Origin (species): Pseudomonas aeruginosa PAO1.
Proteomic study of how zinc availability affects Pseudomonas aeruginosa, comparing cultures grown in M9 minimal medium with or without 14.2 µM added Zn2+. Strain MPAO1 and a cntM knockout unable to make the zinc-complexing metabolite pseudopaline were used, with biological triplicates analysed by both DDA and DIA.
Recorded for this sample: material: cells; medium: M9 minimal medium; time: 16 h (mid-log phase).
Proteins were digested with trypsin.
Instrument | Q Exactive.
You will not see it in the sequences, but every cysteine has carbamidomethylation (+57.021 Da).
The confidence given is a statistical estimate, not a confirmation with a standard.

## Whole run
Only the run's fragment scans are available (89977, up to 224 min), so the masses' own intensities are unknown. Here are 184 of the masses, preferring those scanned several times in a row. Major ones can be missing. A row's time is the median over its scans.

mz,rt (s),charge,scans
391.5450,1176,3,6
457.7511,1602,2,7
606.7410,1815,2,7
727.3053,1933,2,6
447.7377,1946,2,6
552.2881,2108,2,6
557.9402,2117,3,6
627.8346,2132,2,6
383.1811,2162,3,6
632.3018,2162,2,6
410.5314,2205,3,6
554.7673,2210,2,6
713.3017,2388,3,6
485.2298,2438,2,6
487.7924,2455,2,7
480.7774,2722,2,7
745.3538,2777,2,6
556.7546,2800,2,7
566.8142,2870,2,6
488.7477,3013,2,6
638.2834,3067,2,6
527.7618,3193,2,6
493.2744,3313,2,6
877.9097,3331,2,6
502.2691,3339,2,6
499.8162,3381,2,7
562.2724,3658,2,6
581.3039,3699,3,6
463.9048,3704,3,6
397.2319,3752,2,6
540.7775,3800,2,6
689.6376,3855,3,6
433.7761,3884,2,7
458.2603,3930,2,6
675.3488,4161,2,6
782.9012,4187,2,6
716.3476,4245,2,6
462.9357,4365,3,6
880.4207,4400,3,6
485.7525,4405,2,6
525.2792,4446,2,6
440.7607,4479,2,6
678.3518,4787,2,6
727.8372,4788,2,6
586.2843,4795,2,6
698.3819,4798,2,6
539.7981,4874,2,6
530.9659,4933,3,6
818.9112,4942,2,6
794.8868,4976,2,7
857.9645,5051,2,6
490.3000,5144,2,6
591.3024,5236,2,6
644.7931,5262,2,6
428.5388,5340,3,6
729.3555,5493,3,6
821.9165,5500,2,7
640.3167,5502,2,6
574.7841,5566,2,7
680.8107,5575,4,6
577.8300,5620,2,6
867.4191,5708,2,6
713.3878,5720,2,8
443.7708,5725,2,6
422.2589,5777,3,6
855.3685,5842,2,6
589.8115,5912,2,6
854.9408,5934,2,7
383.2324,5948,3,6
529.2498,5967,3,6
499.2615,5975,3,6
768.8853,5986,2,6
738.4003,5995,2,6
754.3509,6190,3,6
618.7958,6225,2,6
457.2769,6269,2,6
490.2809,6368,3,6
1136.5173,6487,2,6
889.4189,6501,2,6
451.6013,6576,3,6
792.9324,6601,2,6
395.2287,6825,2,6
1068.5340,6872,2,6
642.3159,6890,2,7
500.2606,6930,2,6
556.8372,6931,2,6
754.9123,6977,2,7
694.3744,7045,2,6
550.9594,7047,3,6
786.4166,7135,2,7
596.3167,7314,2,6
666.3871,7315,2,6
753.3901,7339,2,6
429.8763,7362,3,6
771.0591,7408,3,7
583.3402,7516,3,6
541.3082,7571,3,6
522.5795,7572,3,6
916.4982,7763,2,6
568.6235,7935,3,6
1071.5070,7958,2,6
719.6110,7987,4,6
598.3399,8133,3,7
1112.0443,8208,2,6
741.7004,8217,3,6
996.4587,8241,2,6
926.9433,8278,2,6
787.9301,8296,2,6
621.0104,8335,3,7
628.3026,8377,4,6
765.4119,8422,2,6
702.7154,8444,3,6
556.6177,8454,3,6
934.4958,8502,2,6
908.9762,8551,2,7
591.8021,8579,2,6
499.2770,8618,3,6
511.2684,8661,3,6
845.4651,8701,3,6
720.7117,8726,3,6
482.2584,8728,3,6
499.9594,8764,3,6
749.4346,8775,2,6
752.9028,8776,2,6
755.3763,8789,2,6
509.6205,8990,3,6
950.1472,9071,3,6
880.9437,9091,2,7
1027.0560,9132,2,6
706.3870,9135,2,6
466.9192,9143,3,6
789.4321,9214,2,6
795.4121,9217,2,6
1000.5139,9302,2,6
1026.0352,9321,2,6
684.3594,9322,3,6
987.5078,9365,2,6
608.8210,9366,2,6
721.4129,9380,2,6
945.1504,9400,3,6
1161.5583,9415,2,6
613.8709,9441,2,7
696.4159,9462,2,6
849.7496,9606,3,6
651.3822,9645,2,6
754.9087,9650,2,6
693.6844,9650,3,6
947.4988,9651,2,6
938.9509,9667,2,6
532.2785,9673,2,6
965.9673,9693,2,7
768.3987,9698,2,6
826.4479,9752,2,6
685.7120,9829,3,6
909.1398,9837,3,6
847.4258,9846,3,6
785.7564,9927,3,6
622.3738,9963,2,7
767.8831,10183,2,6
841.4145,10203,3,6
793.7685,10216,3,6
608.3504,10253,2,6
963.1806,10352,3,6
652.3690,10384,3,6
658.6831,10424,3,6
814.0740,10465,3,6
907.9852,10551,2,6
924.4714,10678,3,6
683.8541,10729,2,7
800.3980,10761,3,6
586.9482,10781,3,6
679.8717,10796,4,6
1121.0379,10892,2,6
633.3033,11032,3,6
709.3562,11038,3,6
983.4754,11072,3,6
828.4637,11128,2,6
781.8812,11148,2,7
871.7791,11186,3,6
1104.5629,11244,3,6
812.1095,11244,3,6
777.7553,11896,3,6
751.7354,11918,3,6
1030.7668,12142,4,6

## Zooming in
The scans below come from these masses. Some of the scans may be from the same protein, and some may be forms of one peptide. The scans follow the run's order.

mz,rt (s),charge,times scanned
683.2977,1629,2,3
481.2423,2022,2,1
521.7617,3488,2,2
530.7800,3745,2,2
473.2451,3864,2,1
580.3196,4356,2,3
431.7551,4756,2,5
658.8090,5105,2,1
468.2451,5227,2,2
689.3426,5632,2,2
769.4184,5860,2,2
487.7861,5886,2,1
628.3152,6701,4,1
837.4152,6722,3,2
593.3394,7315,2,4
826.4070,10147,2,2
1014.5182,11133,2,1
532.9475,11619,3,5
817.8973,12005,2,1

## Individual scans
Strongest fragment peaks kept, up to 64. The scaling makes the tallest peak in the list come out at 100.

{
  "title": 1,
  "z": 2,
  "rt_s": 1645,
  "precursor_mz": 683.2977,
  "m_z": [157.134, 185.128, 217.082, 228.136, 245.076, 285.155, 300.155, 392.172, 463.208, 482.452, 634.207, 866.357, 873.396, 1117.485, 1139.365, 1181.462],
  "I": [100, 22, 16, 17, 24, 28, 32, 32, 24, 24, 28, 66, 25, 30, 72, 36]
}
Peptide matches:
  AIDEAQQM[Oxidation]AGCR (prob. 90%)
Source protein: Cell division protein FtsA (ftsA, P47203)
Peak identities: a(2) = 157.134; b(2) = 185.128; int(DE-CO) = 217.082; int(DE) = 245.076; b(3) = 300.155; y(3) = 392.172; y(4) = 463.208; y(7) = 866.357; y(8)-CH4SO = 873.396; y(10) = 1181.462

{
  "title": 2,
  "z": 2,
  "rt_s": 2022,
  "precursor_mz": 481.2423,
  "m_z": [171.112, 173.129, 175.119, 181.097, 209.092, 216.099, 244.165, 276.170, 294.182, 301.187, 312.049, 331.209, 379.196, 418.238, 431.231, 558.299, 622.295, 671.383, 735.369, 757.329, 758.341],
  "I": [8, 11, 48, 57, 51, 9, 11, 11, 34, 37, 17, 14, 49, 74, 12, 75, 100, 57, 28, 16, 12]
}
Peptide matches:
  EPLGM[Oxidation]SGVR (prob. 99%)
Source protein: Cell division protein FtsA (ftsA, P47203)
Peak identities: int(LG) = 171.112; y(1) = 175.119; b(2)-H2O = 209.092; y(3) = 331.209; b(4)-H2O = 379.196; y(4) = 418.238; y(6)-CH4SO = 558.299; y(6) = 622.295; y(7)-CH4SO = 671.383; y(7) = 735.369

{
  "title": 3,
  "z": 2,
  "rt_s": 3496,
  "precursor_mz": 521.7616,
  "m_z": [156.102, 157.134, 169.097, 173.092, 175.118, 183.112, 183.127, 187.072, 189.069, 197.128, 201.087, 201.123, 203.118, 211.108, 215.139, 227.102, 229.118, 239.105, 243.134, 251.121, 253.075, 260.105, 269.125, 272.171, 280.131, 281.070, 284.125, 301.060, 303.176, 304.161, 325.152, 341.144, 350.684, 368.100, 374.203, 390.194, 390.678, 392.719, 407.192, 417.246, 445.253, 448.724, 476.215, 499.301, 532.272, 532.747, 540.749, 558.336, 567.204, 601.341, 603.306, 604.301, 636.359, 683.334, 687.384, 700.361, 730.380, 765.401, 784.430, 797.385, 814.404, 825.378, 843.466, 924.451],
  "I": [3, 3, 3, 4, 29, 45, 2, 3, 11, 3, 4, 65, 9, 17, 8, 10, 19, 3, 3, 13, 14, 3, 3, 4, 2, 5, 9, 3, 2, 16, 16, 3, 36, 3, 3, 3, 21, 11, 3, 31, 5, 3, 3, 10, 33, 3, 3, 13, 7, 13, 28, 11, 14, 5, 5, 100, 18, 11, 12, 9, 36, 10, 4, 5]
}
Peptide matches:
  EVNPADIER (prob. 99%)
Source protein: Cell division protein FtsA (ftsA, P47203)
Peak identities: int(PA) = 169.097; y(1) = 175.118; int(AD) = 187.072; a(2) = 201.123; b(2)-H2O = 211.108; int(IE-CO) = 215.139; b(2) = 229.118; int(IE) = 243.134; int(PAD) = 284.125; y(2) = 304.161; b(3)-H2O = 325.152; y(6)++ = 350.684; y(3) = 417.246; y(8)-NH3++ = 448.724; y(4) = 532.272; y(5) = 603.306; y(6)-NH3 = 683.334; y(6) = 700.361; y(7) = 814.404

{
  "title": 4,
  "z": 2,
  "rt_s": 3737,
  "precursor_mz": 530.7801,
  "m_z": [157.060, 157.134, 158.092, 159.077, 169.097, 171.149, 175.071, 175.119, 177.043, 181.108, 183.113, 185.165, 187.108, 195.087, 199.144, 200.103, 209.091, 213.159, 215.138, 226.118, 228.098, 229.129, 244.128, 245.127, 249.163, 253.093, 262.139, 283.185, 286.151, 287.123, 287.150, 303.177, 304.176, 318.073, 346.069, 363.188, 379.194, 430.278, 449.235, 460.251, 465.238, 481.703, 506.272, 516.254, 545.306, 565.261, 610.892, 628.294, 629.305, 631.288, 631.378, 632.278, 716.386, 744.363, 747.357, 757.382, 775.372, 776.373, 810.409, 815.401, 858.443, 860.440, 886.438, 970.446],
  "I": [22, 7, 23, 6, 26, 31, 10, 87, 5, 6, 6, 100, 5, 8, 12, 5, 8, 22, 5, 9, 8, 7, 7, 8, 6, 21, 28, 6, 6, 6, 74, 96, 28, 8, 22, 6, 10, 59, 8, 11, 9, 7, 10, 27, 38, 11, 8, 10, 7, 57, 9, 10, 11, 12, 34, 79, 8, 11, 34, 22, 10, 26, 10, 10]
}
Peptide matches:
  FRPDDLAAR (prob. 99%)
Source protein: Probable chemotaxis protein (PA3349, Q9HYP7)
Peak identities: y(1)-NH3 = 158.092; y(1) = 175.119; y(2)-NH3 = 229.129; b(2)-NH3 = 287.150; b(2) = 304.176; y(7)++ = 379.194; y(4) = 430.278; b(4) = 516.254; y(5) = 545.306; b(6) = 744.363; y(7) = 757.382; b(7) = 815.401; a(8) = 858.443; b(8) = 886.438

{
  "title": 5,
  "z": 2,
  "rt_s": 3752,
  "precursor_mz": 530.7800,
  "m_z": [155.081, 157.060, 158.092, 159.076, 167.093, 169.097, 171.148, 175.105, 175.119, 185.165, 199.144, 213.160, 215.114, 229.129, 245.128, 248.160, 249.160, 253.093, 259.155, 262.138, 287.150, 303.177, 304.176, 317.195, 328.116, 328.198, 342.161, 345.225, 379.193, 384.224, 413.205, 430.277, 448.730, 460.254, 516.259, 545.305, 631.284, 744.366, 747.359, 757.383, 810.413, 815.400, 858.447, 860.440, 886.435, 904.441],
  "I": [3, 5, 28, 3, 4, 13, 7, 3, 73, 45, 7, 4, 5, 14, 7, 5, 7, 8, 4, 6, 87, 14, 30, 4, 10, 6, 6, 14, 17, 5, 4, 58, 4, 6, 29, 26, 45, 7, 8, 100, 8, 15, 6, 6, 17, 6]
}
The same precursor as scan 4 and at about the same time. The peaks in common include that scan's b(6), b(7), b(8), y(1), y(4), y(5), y(7) and y(7)++.
Peptide matches:
  FRPDDLAAR (prob. 99%)
Source protein: Probable chemotaxis protein (PA3349, Q9HYP7)
Peak identities: y(1)-NH3 = 158.092; y(1) = 175.119; y(2)-NH3 = 229.129; b(2)-NH3 = 287.150; b(2) = 304.176; y(3) = 317.195; int(PDD) = 328.116; y(7)++ = 379.193; y(4) = 430.277; y(8)-NH3++ = 448.730; b(4) = 516.259; y(5) = 545.305; b(5) = 631.284; b(6) = 744.366; y(7) = 757.383; b(7) = 815.400; a(8) = 858.447; b(8) = 886.435

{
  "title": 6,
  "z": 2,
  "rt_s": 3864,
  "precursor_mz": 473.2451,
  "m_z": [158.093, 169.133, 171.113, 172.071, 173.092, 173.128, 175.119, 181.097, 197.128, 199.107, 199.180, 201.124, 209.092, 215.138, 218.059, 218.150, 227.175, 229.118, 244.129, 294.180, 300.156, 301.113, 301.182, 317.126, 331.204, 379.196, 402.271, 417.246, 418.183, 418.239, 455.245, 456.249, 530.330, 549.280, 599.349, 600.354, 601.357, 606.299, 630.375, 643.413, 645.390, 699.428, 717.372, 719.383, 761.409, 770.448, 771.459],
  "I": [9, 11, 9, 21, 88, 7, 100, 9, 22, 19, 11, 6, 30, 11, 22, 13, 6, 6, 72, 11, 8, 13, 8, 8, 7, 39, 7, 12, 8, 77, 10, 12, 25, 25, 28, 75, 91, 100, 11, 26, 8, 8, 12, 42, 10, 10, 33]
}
Against scan 2, the neutral mass is about 15.99 Da lighter. Recurring here: that scan's y(1), y(3) and y(4). Moved by the same mass: scan 2's y(6) to 606.299, y(7) to 719.383.
Peptide matches:
  EPLGMSGVR (prob. 99%)
Source protein: Cell division protein FtsA (ftsA, P47203)
Peak identities: y(1)-NH3 = 158.093; y(1) = 175.119; a(2) = 199.107; b(2)-H2O = 209.092; int(SGV) = 244.129; y(3) = 331.204; b(4)-H2O = 379.196; y(4) = 418.239; y(5) = 549.280; y(6) = 606.299; y(7) = 719.383

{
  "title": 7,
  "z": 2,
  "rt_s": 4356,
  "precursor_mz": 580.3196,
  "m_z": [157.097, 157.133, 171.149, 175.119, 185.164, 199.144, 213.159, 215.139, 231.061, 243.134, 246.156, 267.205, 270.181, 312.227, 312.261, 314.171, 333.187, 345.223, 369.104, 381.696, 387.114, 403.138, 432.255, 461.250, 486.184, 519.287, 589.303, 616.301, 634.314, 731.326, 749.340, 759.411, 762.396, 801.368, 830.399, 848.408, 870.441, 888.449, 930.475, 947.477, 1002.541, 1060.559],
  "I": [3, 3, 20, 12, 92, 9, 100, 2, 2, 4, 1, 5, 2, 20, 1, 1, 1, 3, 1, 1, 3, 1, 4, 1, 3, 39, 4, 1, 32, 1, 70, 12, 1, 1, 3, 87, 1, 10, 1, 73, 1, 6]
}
Peptide matches:
  VLVVDDSSVAR (prob. 99%)
Source protein: Probable chemotaxis protein (PA3349, Q9HYP7)
Peak identities: int(VV-CO) = 171.149; y(1) = 175.119; a(2) = 185.164; int(VV) = 199.144; b(2) = 213.159; int(DD) = 231.061; y(2) = 246.156; b(3) = 312.227; int(VVD) = 314.171; y(3) = 345.223; y(4) = 432.255; y(5) = 519.287; y(6)-H2O = 616.301; y(6) = 634.314; y(7)-H2O = 731.326; y(7) = 749.340; y(8)-H2O = 830.399; y(8) = 848.408; y(9) = 947.477; y(10) = 1060.559

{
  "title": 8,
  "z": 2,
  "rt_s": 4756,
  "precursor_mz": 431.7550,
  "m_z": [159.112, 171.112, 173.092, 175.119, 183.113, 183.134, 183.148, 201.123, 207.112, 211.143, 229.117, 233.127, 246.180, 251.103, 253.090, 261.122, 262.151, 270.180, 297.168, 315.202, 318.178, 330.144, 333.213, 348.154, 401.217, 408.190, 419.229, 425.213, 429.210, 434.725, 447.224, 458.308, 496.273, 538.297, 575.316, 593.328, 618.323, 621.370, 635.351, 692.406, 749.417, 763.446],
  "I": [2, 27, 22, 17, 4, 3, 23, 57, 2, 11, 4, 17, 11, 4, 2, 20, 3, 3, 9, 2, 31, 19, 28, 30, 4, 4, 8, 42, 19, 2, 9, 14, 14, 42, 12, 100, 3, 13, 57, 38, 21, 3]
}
Peptide matches:
  LGVPYSVK (prob. 99%)
Source protein: Cell division protein FtsA (ftsA, P47203)
Peak identities: b(2) = 171.112; y(2) = 246.180; b(3) = 270.180; y(5)++ = 297.168; y(3)-H2O = 315.202; int(PYS-H2O) = 330.144; y(3) = 333.213; int(PYS) = 348.154; int(VPYS) = 447.224; y(4) = 496.273; y(5)-H2O = 575.316; y(5) = 593.328; y(7) = 749.417

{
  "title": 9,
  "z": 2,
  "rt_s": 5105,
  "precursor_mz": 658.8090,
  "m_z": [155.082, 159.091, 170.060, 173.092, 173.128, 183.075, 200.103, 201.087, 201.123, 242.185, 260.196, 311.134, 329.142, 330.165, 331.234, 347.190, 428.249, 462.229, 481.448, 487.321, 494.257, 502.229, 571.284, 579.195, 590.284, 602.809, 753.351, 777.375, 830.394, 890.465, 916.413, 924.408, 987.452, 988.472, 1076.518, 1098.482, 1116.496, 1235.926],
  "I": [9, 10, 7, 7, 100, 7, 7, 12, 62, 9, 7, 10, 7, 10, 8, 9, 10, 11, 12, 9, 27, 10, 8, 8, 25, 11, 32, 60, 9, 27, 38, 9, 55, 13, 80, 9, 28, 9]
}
Peptide matches:
  SLEAYYQETGR (prob. 99%)
Source protein: DNA helicase RecQ (recQ, Q9HYQ1)
Peak identities: int(EA-CO) = 173.092; a(2) = 173.128; int(EA-H2O) = 183.075; int(EA) = 201.087; b(2) = 201.123; b(3) = 330.165; y(4) = 462.229; y(5) = 590.284; y(6) = 753.351; y(7) = 916.413; y(8) = 987.452; y(9)-H2O = 1098.482; y(9) = 1116.496
Likely also present: LKGELPADFAEK, 2+, precursor 659.36. Ions: b(2) = 242.185; y(3) = 347.190; b(4) = 428.249; y(4) = 494.257; y(7) = 777.375; y(8) = 890.465; y(10) = 1076.518

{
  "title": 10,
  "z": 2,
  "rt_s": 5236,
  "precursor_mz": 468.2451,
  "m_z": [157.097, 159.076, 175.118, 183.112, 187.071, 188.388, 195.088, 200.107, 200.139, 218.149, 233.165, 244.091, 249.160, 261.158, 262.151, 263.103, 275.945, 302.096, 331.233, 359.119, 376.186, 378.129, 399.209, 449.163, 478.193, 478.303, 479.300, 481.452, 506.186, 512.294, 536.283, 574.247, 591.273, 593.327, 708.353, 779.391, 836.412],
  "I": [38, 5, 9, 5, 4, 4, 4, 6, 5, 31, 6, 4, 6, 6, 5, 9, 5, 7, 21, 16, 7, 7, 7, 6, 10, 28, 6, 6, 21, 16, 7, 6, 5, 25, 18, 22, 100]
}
Peptide matches:
  VGADDFLAK (prob. 99%)
Source protein: Probable chemotaxis protein (PA3349, Q9HYP7)
Peak identities: b(2) = 157.097; int(AD-CO) = 159.076; int(AD) = 187.071; a(3) = 200.139; y(2) = 218.149; int(FL-CO) = 233.165; int(GAD) = 244.091; int(FL) = 261.158; int(DF) = 263.103; int(ADD) = 302.096; y(3) = 331.233; int(GADD) = 359.119; int(DFL) = 376.186; int(DDF) = 378.129; int(ADDF) = 449.163; y(4) = 478.303; y(5) = 593.327; y(6) = 708.353; y(7) = 779.391; y(8) = 836.412

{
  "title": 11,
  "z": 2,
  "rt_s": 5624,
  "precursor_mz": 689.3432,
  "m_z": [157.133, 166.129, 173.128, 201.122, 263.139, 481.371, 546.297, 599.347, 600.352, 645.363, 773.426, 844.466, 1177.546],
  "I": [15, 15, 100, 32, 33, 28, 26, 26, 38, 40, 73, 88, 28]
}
Peptide matches:
  SLSDMAQVSGVGAR (prob. 90%)
Source protein: DNA helicase RecQ (recQ, Q9HYQ1)
Peak identities: a(2) = 173.128; b(2) = 201.122; y(6) = 546.297; y(7) = 645.363; y(8) = 773.426; y(9) = 844.466; y(12) = 1177.546

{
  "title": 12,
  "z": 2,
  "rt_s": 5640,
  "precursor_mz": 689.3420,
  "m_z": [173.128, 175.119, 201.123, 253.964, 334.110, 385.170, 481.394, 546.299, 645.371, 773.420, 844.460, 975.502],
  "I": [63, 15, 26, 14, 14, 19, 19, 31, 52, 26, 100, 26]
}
The same precursor as scan 11 and at about the same time. The peaks in common include scan 11's b(2), y(6), y(7), y(8) and y(9).
Peptide matches:
  SLSDMAQVSGVGAR (prob. 99%)
Source protein: DNA helicase RecQ (recQ, Q9HYQ1)
Peak identities: a(2) = 173.128; y(1) = 175.119; b(2) = 201.123; b(4)-H2O = 385.170; y(6) = 546.299; y(7) = 645.371; y(8) = 773.420; y(9) = 844.460; y(10) = 975.502

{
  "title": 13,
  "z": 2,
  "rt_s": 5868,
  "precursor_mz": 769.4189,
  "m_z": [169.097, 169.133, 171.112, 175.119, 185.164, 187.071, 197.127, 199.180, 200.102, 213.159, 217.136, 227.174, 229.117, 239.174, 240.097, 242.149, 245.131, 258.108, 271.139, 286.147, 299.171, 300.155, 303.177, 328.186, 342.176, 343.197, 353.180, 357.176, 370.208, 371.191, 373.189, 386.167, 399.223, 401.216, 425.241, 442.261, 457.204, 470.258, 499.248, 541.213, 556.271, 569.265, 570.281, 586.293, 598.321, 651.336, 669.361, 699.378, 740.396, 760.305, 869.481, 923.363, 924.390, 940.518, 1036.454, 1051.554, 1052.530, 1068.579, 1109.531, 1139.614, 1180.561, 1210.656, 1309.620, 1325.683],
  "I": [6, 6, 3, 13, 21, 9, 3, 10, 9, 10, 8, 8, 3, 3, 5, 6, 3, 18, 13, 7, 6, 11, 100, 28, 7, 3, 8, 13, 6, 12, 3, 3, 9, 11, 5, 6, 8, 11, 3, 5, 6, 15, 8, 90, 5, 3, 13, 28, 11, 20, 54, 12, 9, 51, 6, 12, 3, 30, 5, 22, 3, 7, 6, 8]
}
Peptide matches:
  VLDAAQAVAIPADQR (prob. 99%)
Source protein: Cell division protein FtsA (ftsA, P47203)
Peak identities: int(PA) = 169.097; int(AV) = 171.112; y(1) = 175.119; a(2) = 185.164; int(DA) = 187.071; int(AQ) = 200.102; b(2) = 213.159; int(LD) = 229.117; int(AVA) = 242.149; int(DAA) = 258.108; int(AAQ) = 271.139; y(2)-NH3 = 286.147; int(QAV) = 299.171; int(LDA) = 300.155; y(2) = 303.177; b(3) = 328.186; int(AAQA) = 342.176; int(AQAV) = 370.208; int(LDAA) = 371.191; int(DAAQ) = 386.167; b(4) = 399.223; b(5) = 470.258; y(5)-NH3 = 569.265; y(5) = 586.293; b(6) = 598.321; b(7) = 669.361; y(6) = 699.378; y(8) = 869.481; y(9) = 940.518; y(10)-NH3 = 1051.554; y(10) = 1068.579; y(11) = 1139.614; y(12) = 1210.656; y(13) = 1325.683

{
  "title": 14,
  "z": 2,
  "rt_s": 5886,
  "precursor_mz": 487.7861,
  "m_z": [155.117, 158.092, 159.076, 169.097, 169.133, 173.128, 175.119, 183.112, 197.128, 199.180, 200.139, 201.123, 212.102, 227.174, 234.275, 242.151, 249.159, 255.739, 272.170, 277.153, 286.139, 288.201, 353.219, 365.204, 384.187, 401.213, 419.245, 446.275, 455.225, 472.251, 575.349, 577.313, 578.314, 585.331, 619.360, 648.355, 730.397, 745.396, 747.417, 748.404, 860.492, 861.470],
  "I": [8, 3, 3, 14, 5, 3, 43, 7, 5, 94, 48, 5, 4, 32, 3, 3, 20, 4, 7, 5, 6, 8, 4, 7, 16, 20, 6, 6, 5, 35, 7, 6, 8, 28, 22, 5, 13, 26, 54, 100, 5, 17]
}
Peptide matches:
  LLYLAPER (prob. 99%)
Source protein: DNA helicase RecQ (recQ, Q9HYQ1)
Peak identities: y(1)-NH3 = 158.092; int(AP) = 169.097; y(1) = 175.119; a(2) = 199.180; b(2) = 227.174; int(LY-CO) = 249.159; int(LY) = 277.153; y(3)-NH3 = 384.187; y(3) = 401.213; y(4)-NH3 = 455.225; y(4) = 472.251; y(5) = 585.331; y(6)-H2O = 730.397; y(6) = 748.404; y(7) = 861.470

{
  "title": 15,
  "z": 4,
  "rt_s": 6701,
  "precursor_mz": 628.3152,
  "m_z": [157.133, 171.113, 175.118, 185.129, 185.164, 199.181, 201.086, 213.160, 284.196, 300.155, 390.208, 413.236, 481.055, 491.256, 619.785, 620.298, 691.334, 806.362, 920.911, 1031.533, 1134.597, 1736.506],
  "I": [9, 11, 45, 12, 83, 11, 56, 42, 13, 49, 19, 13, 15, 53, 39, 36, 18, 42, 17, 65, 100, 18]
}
Peptide matches:
  VLAEVAPTSEEVSHGVVDAETQSR (prob. 90%)
Source protein: Probable chemotaxis protein (PA3349, Q9HYP7)
Peak identities: int(LA-CO) = 157.133; int(VA) = 171.113; y(1) = 175.118; int(LA) = 185.129; a(2) = 185.164; int(AE) = 201.086; b(2) = 213.160; b(3) = 284.196; int(AEV) = 300.155; y(3) = 390.208; b(4) = 413.236; y(4) = 491.256; y(5) = 620.298; y(6) = 691.334; y(7) = 806.362

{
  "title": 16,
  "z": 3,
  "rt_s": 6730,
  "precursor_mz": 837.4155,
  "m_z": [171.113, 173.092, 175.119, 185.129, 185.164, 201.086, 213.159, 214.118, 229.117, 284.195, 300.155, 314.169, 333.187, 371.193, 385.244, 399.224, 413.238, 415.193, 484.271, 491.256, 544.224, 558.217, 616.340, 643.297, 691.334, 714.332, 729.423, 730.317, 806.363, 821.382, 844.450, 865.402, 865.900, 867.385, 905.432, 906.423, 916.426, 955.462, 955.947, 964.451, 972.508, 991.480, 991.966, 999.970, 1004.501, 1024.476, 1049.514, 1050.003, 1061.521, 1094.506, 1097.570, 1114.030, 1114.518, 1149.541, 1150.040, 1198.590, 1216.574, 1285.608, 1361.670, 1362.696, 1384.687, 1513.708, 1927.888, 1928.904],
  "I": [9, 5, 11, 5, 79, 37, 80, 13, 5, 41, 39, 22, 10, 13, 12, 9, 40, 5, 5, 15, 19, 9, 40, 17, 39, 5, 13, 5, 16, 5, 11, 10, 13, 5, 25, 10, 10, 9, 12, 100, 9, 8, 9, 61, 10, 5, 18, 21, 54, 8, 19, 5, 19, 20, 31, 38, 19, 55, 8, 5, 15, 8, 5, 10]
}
Same neutral mass as scan 15, at another charge and at about the same time. The peaks in common include that scan's b(2), b(3), b(4), y(1), y(4), y(6) and y(7).
Peptide matches:
  VLAEVAPTSEEVSHGVVDAETQSR (prob. 99%)
Source protein: Probable chemotaxis protein (PA3349, Q9HYP7)
Peak identities: int(VA) = 171.113; int(AE-CO) = 173.092; y(1) = 175.119; int(LA) = 185.129; a(2) = 185.164; int(AE) = 201.086; b(2) = 213.159; int(EV) = 229.117; b(3) = 284.195; int(AEV) = 300.155; int(LAE) = 314.169; int(AEVA) = 371.193; a(4) = 385.244; b(4) = 413.238; y(4) = 491.256; int(PTSEE) = 544.224; int(PTSEEV) = 643.297; y(6) = 691.334; y(7) = 806.363; y(16)++ = 865.402; y(16)++ iso1 = 865.900; y(8) = 905.432; y(18)-NH3++ = 955.947; y(18)++ = 964.451; y(19)++ = 999.970; y(9) = 1004.501; y(20)++ = 1049.514; y(10) = 1061.521; y(21)++ = 1114.030; y(22)++ = 1149.541; y(22)++ iso1 = 1150.040; y(11) = 1198.590; y(12) = 1285.608; y(13) = 1384.687; y(14) = 1513.708; y(18) = 1927.888; y(18) iso1 = 1928.904

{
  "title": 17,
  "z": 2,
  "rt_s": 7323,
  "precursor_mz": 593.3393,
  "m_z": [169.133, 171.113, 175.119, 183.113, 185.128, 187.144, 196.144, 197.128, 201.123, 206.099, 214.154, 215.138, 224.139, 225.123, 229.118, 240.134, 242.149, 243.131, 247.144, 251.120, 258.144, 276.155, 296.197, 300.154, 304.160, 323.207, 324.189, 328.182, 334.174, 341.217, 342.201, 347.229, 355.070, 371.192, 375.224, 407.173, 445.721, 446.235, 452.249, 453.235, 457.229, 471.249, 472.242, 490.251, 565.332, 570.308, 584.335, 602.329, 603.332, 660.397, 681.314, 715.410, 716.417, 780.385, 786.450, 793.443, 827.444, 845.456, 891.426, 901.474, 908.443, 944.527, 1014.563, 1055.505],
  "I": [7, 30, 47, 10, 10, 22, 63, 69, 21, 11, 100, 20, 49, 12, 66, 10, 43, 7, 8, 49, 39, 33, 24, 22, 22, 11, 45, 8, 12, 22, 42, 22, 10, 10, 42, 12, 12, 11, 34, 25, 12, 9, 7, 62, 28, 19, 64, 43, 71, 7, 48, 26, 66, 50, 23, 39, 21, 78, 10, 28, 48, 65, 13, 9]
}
Peptide matches:
  QLVEIIDVEK (prob. 99%)
Source protein: Probable chemotaxis protein (PA3349, Q9HYP7)
Peak identities: int(VE-CO) = 201.123; a(2) = 214.154; b(2)-H2O = 224.139; b(2)-NH3 = 225.123; int(VE) = 229.118; b(2) = 242.149; y(2)-H2O = 258.144; y(2) = 276.155; b(3)-H2O = 323.207; b(3)-NH3 = 324.189; b(3) = 341.217; int(LVE) = 342.201; y(3) = 375.224; b(4)-H2O = 452.249; b(4)-NH3 = 453.235; int(IDVE) = 457.229; y(4)-H2O = 472.242; y(4) = 490.251; b(5)-H2O = 565.332; precursor-H2O++ = 584.335; y(5) = 603.332; y(6) = 716.417; b(7)-H2O = 793.443; y(7)-H2O = 827.444; y(7) = 845.456; y(8) = 944.527
Likely also present: MFQVTFEER, 2+, precursor 593.78. Ions: y(1) = 175.119; y(2) = 304.160; b(3) = 407.173; y(5) = 681.314; y(6) = 780.385; y(7) = 908.443

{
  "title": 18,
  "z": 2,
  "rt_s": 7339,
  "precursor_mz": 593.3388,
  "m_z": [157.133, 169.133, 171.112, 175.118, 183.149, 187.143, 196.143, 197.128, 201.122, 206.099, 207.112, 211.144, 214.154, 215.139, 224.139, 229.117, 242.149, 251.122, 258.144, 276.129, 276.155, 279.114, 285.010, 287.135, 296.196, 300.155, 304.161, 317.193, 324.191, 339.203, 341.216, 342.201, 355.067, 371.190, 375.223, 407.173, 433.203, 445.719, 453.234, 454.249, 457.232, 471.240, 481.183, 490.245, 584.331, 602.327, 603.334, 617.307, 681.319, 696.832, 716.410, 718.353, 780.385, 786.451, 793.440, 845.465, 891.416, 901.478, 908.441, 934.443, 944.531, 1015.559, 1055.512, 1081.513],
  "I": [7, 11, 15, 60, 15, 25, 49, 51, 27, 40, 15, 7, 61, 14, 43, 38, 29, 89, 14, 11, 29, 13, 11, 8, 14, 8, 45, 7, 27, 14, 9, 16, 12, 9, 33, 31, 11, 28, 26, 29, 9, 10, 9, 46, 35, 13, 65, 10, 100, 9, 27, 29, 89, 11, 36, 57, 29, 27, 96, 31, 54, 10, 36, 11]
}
The same precursor as scan 17 and at about the same time. Shared peaks include that scan's b(3), y(2), y(3), y(4), y(5), y(6), y(7) and y(8).
Peptide matches:
  QLVEIIDVEK (prob. 99%)
Source protein: Probable chemotaxis protein (PA3349, Q9HYP7)
Peak identities: a(2) = 214.154; b(2)-H2O = 224.139; b(2) = 242.149; y(2)-H2O = 258.144; y(2) = 276.155; b(3)-NH3 = 324.191; b(3) = 341.216; int(LVE) = 342.201; y(3) = 375.223; b(4)-NH3 = 453.234; y(4) = 490.245; precursor-H2O++ = 584.331; y(5) = 603.334; y(6) = 716.410; b(7)-H2O = 793.440; y(7) = 845.465; y(8) = 944.531
Likely also present: MFQVTFEER, 2+, precursor 593.78. Ions: y(1) = 175.118; b(2) = 279.114; y(2) = 304.161; b(3) = 407.173; y(3) = 433.203; y(5) = 681.319; y(6) = 780.385; y(7) = 908.441; y(8) = 1055.512

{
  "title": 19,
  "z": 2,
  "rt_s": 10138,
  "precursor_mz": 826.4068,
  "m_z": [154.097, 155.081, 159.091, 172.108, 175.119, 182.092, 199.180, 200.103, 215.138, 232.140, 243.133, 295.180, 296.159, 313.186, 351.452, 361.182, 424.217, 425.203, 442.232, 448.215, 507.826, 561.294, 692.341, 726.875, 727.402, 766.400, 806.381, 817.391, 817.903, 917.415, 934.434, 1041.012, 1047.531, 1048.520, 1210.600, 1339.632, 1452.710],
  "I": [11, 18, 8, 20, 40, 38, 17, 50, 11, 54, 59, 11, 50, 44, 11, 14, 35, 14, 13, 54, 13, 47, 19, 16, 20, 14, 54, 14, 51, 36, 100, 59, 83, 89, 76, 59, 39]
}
Peptide matches:
  QALEYLQNMLSEGR (prob. 99%)
Source protein: Probable chemotaxis protein (PA3349, Q9HYP7)
Peak identities: a(2) = 172.108; y(1) = 175.119; b(2)-H2O = 182.092; b(2) = 200.103; int(LE-CO) = 215.138; y(2) = 232.140; int(LE) = 243.133; b(3)-H2O = 295.180; b(3)-NH3 = 296.159; b(3) = 313.186; y(3) = 361.182; b(4)-H2O = 424.217; b(4)-NH3 = 425.203; b(4) = 442.232; y(4) = 448.215; y(5) = 561.294; y(6) = 692.341; y(7) = 806.381; precursor-H2O++ = 817.391; precursor-NH3++ = 817.903; y(8)-NH3 = 917.415; y(8) = 934.434; y(9) = 1047.531; y(10) = 1210.600; y(11) = 1339.632; y(12) = 1452.710

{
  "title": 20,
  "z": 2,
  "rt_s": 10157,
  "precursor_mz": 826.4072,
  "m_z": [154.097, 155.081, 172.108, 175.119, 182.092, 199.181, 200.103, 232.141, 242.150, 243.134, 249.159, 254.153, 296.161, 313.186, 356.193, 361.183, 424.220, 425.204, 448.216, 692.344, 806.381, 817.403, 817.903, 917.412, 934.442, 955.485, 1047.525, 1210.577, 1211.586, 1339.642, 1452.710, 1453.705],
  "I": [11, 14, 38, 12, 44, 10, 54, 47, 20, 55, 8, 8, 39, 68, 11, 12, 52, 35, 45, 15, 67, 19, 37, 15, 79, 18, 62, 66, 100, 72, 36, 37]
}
Same precursor as scan 19 and at about the same time. Shared peaks include that scan's y(4), y(6), y(7), y(8), y(9), y(10), y(11) and y(12).
Peptide matches:
  QALEYLQNMLSEGR (prob. 98%)
Source protein: Probable chemotaxis protein (PA3349, Q9HYP7)
Peak identities: a(2) = 172.108; y(1) = 175.119; b(2)-H2O = 182.092; b(2) = 200.103; y(2) = 232.141; int(LQ) = 242.150; int(LE) = 243.134; b(3)-NH3 = 296.161; b(3) = 313.186; int(LQN) = 356.193; y(3) = 361.183; b(4)-H2O = 424.220; b(4)-NH3 = 425.204; y(4) = 448.216; y(6) = 692.344; y(7) = 806.381; precursor-H2O++ = 817.403; precursor-NH3++ = 817.903; y(8)-NH3 = 917.412; y(8) = 934.442; y(9) = 1047.525; y(10) = 1210.577; y(11) = 1339.642; y(12) = 1452.710; y(12) iso1 = 1453.705

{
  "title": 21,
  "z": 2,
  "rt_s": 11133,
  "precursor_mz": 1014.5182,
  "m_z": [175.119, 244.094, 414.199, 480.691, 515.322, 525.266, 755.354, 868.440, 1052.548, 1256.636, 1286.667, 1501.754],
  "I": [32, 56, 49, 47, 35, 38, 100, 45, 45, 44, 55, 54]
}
Peptide matches:
  GLQDLTNSFAIITEYNTK (prob. 90%)
Source protein: Probable chemotaxis protein (PA3349, Q9HYP7)
Peak identities: int(QD) = 244.094; b(4) = 414.199; y(4) = 525.266; y(6) = 755.354; y(7) = 868.440; y(9) = 1052.548; b(12)-NH3 = 1256.636; y(11) = 1286.667; y(13) = 1501.754

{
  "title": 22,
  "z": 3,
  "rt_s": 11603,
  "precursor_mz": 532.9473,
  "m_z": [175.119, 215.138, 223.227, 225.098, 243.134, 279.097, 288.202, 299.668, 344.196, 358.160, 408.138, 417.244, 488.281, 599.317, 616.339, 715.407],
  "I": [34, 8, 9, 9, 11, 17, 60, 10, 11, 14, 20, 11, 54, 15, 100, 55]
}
Peptide matches:
  YDELFTLVQAELR (prob. 99%)
Source protein: Cell division protein FtsA (ftsA, P47203)
Peak identities: y(1) = 175.119; int(TL) = 215.138; int(EL) = 243.134; b(2) = 279.097; y(2) = 288.202; y(5)-H2O++ = 299.668; int(DEL) = 358.160; b(3) = 408.138; y(3) = 417.244; y(4) = 488.281; y(5)-NH3 = 599.317; y(5) = 616.339; y(6) = 715.407

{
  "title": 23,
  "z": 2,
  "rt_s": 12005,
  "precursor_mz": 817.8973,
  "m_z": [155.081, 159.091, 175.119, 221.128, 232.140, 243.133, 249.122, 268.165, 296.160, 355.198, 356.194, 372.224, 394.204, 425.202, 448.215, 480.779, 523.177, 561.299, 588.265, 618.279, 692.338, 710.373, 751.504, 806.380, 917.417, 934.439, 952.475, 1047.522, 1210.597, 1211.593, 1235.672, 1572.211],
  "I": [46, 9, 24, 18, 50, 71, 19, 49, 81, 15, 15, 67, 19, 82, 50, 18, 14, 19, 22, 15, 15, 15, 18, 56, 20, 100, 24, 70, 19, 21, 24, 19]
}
Compared with scan 19, this peptide measures about 17.02 Da lighter. Shared peaks include that scan's y(2), y(4), y(5), y(6), y(7), y(8), y(9) and y(10). Shifted by that mass: scan 19's b(3) to 296.160.
Peptide matches:
  [Gln->pyro-Glu]-QALEYLQNMLSEGR (prob. 99%)
Source protein: Probable chemotaxis protein (PA3349, Q9HYP7)
Peak identities: a(2) = 155.081; y(1) = 175.119; y(2) = 232.140; int(LE) = 243.133; a(3) = 268.165; b(3) = 296.160; int(LQN) = 356.194; b(4) = 425.202; y(4) = 448.215; y(5) = 561.299; b(5) = 588.265; y(6) = 692.338; y(7) = 806.380; y(8)-NH3 = 917.417; y(8) = 934.439; y(9) = 1047.522; y(10) = 1210.597; y(10) iso1 = 1211.593

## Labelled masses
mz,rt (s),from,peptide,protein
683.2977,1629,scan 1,AIDEAQQM[Oxidation]AGCR,ftsA
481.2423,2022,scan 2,EPLGM[Oxidation]SGVR,ftsA
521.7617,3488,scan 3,EVNPADIER,ftsA
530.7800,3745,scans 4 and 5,FRPDDLAAR,Probable chemotaxis protein (Q9HYP7)
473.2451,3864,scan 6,EPLGMSGVR,ftsA
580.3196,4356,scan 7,VLVVDDSSVAR,Probable chemotaxis protein (Q9HYP7)
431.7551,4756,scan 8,LGVPYSVK,ftsA
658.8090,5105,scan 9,SLEAYYQETGR,recQ
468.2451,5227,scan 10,VGADDFLAK,Probable chemotaxis protein (Q9HYP7)
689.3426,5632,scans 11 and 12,SLSDMAQVSGVGAR,recQ
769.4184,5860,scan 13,VLDAAQAVAIPADQR,ftsA
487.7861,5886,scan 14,LLYLAPER,recQ
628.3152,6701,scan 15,VLAEVAPTSEEVSHGVVDAETQSR,Probable chemotaxis protein (Q9HYP7)
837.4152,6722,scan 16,VLAEVAPTSEEVSHGVVDAETQSR,Probable chemotaxis protein (Q9HYP7)
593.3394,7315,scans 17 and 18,QLVEIIDVEK,Probable chemotaxis protein (Q9HYP7)
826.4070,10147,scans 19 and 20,QALEYLQNMLSEGR,Probable chemotaxis protein (Q9HYP7)
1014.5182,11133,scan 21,GLQDLTNSFAIITEYNTK,Probable chemotaxis protein (Q9HYP7)
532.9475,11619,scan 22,YDELFTLVQAELR,ftsA
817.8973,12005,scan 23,[Gln->pyro-Glu]-QALEYLQNMLSEGR,Probable chemotaxis protein (Q9HYP7)

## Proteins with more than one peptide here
- Scans 1, 2, 3, 6, 8, 13 and 22: 6 peptides of Cell division protein FtsA (ftsA, P47203). These scans cover residues 64-75, 103-126, 145-153, 301-313 and 351-358 of its 417 residues.
- Scans 4, 5, 7, 10, 15, 16, 17, 18, 19, 20, 21 and 23: 7 peptides of Probable chemotaxis protein (PA3349, Q9HYP7). These scans cover residues 83-100, 142-175, 181-191, 213-226 and 282-299 of its 310 residues.
- Scans 9, 11, 12 and 14: 3 peptides of DNA helicase RecQ (recQ, Q9HYQ1). These scans cover residues 110-117, 308-318 and 572-585 of its 712 residues.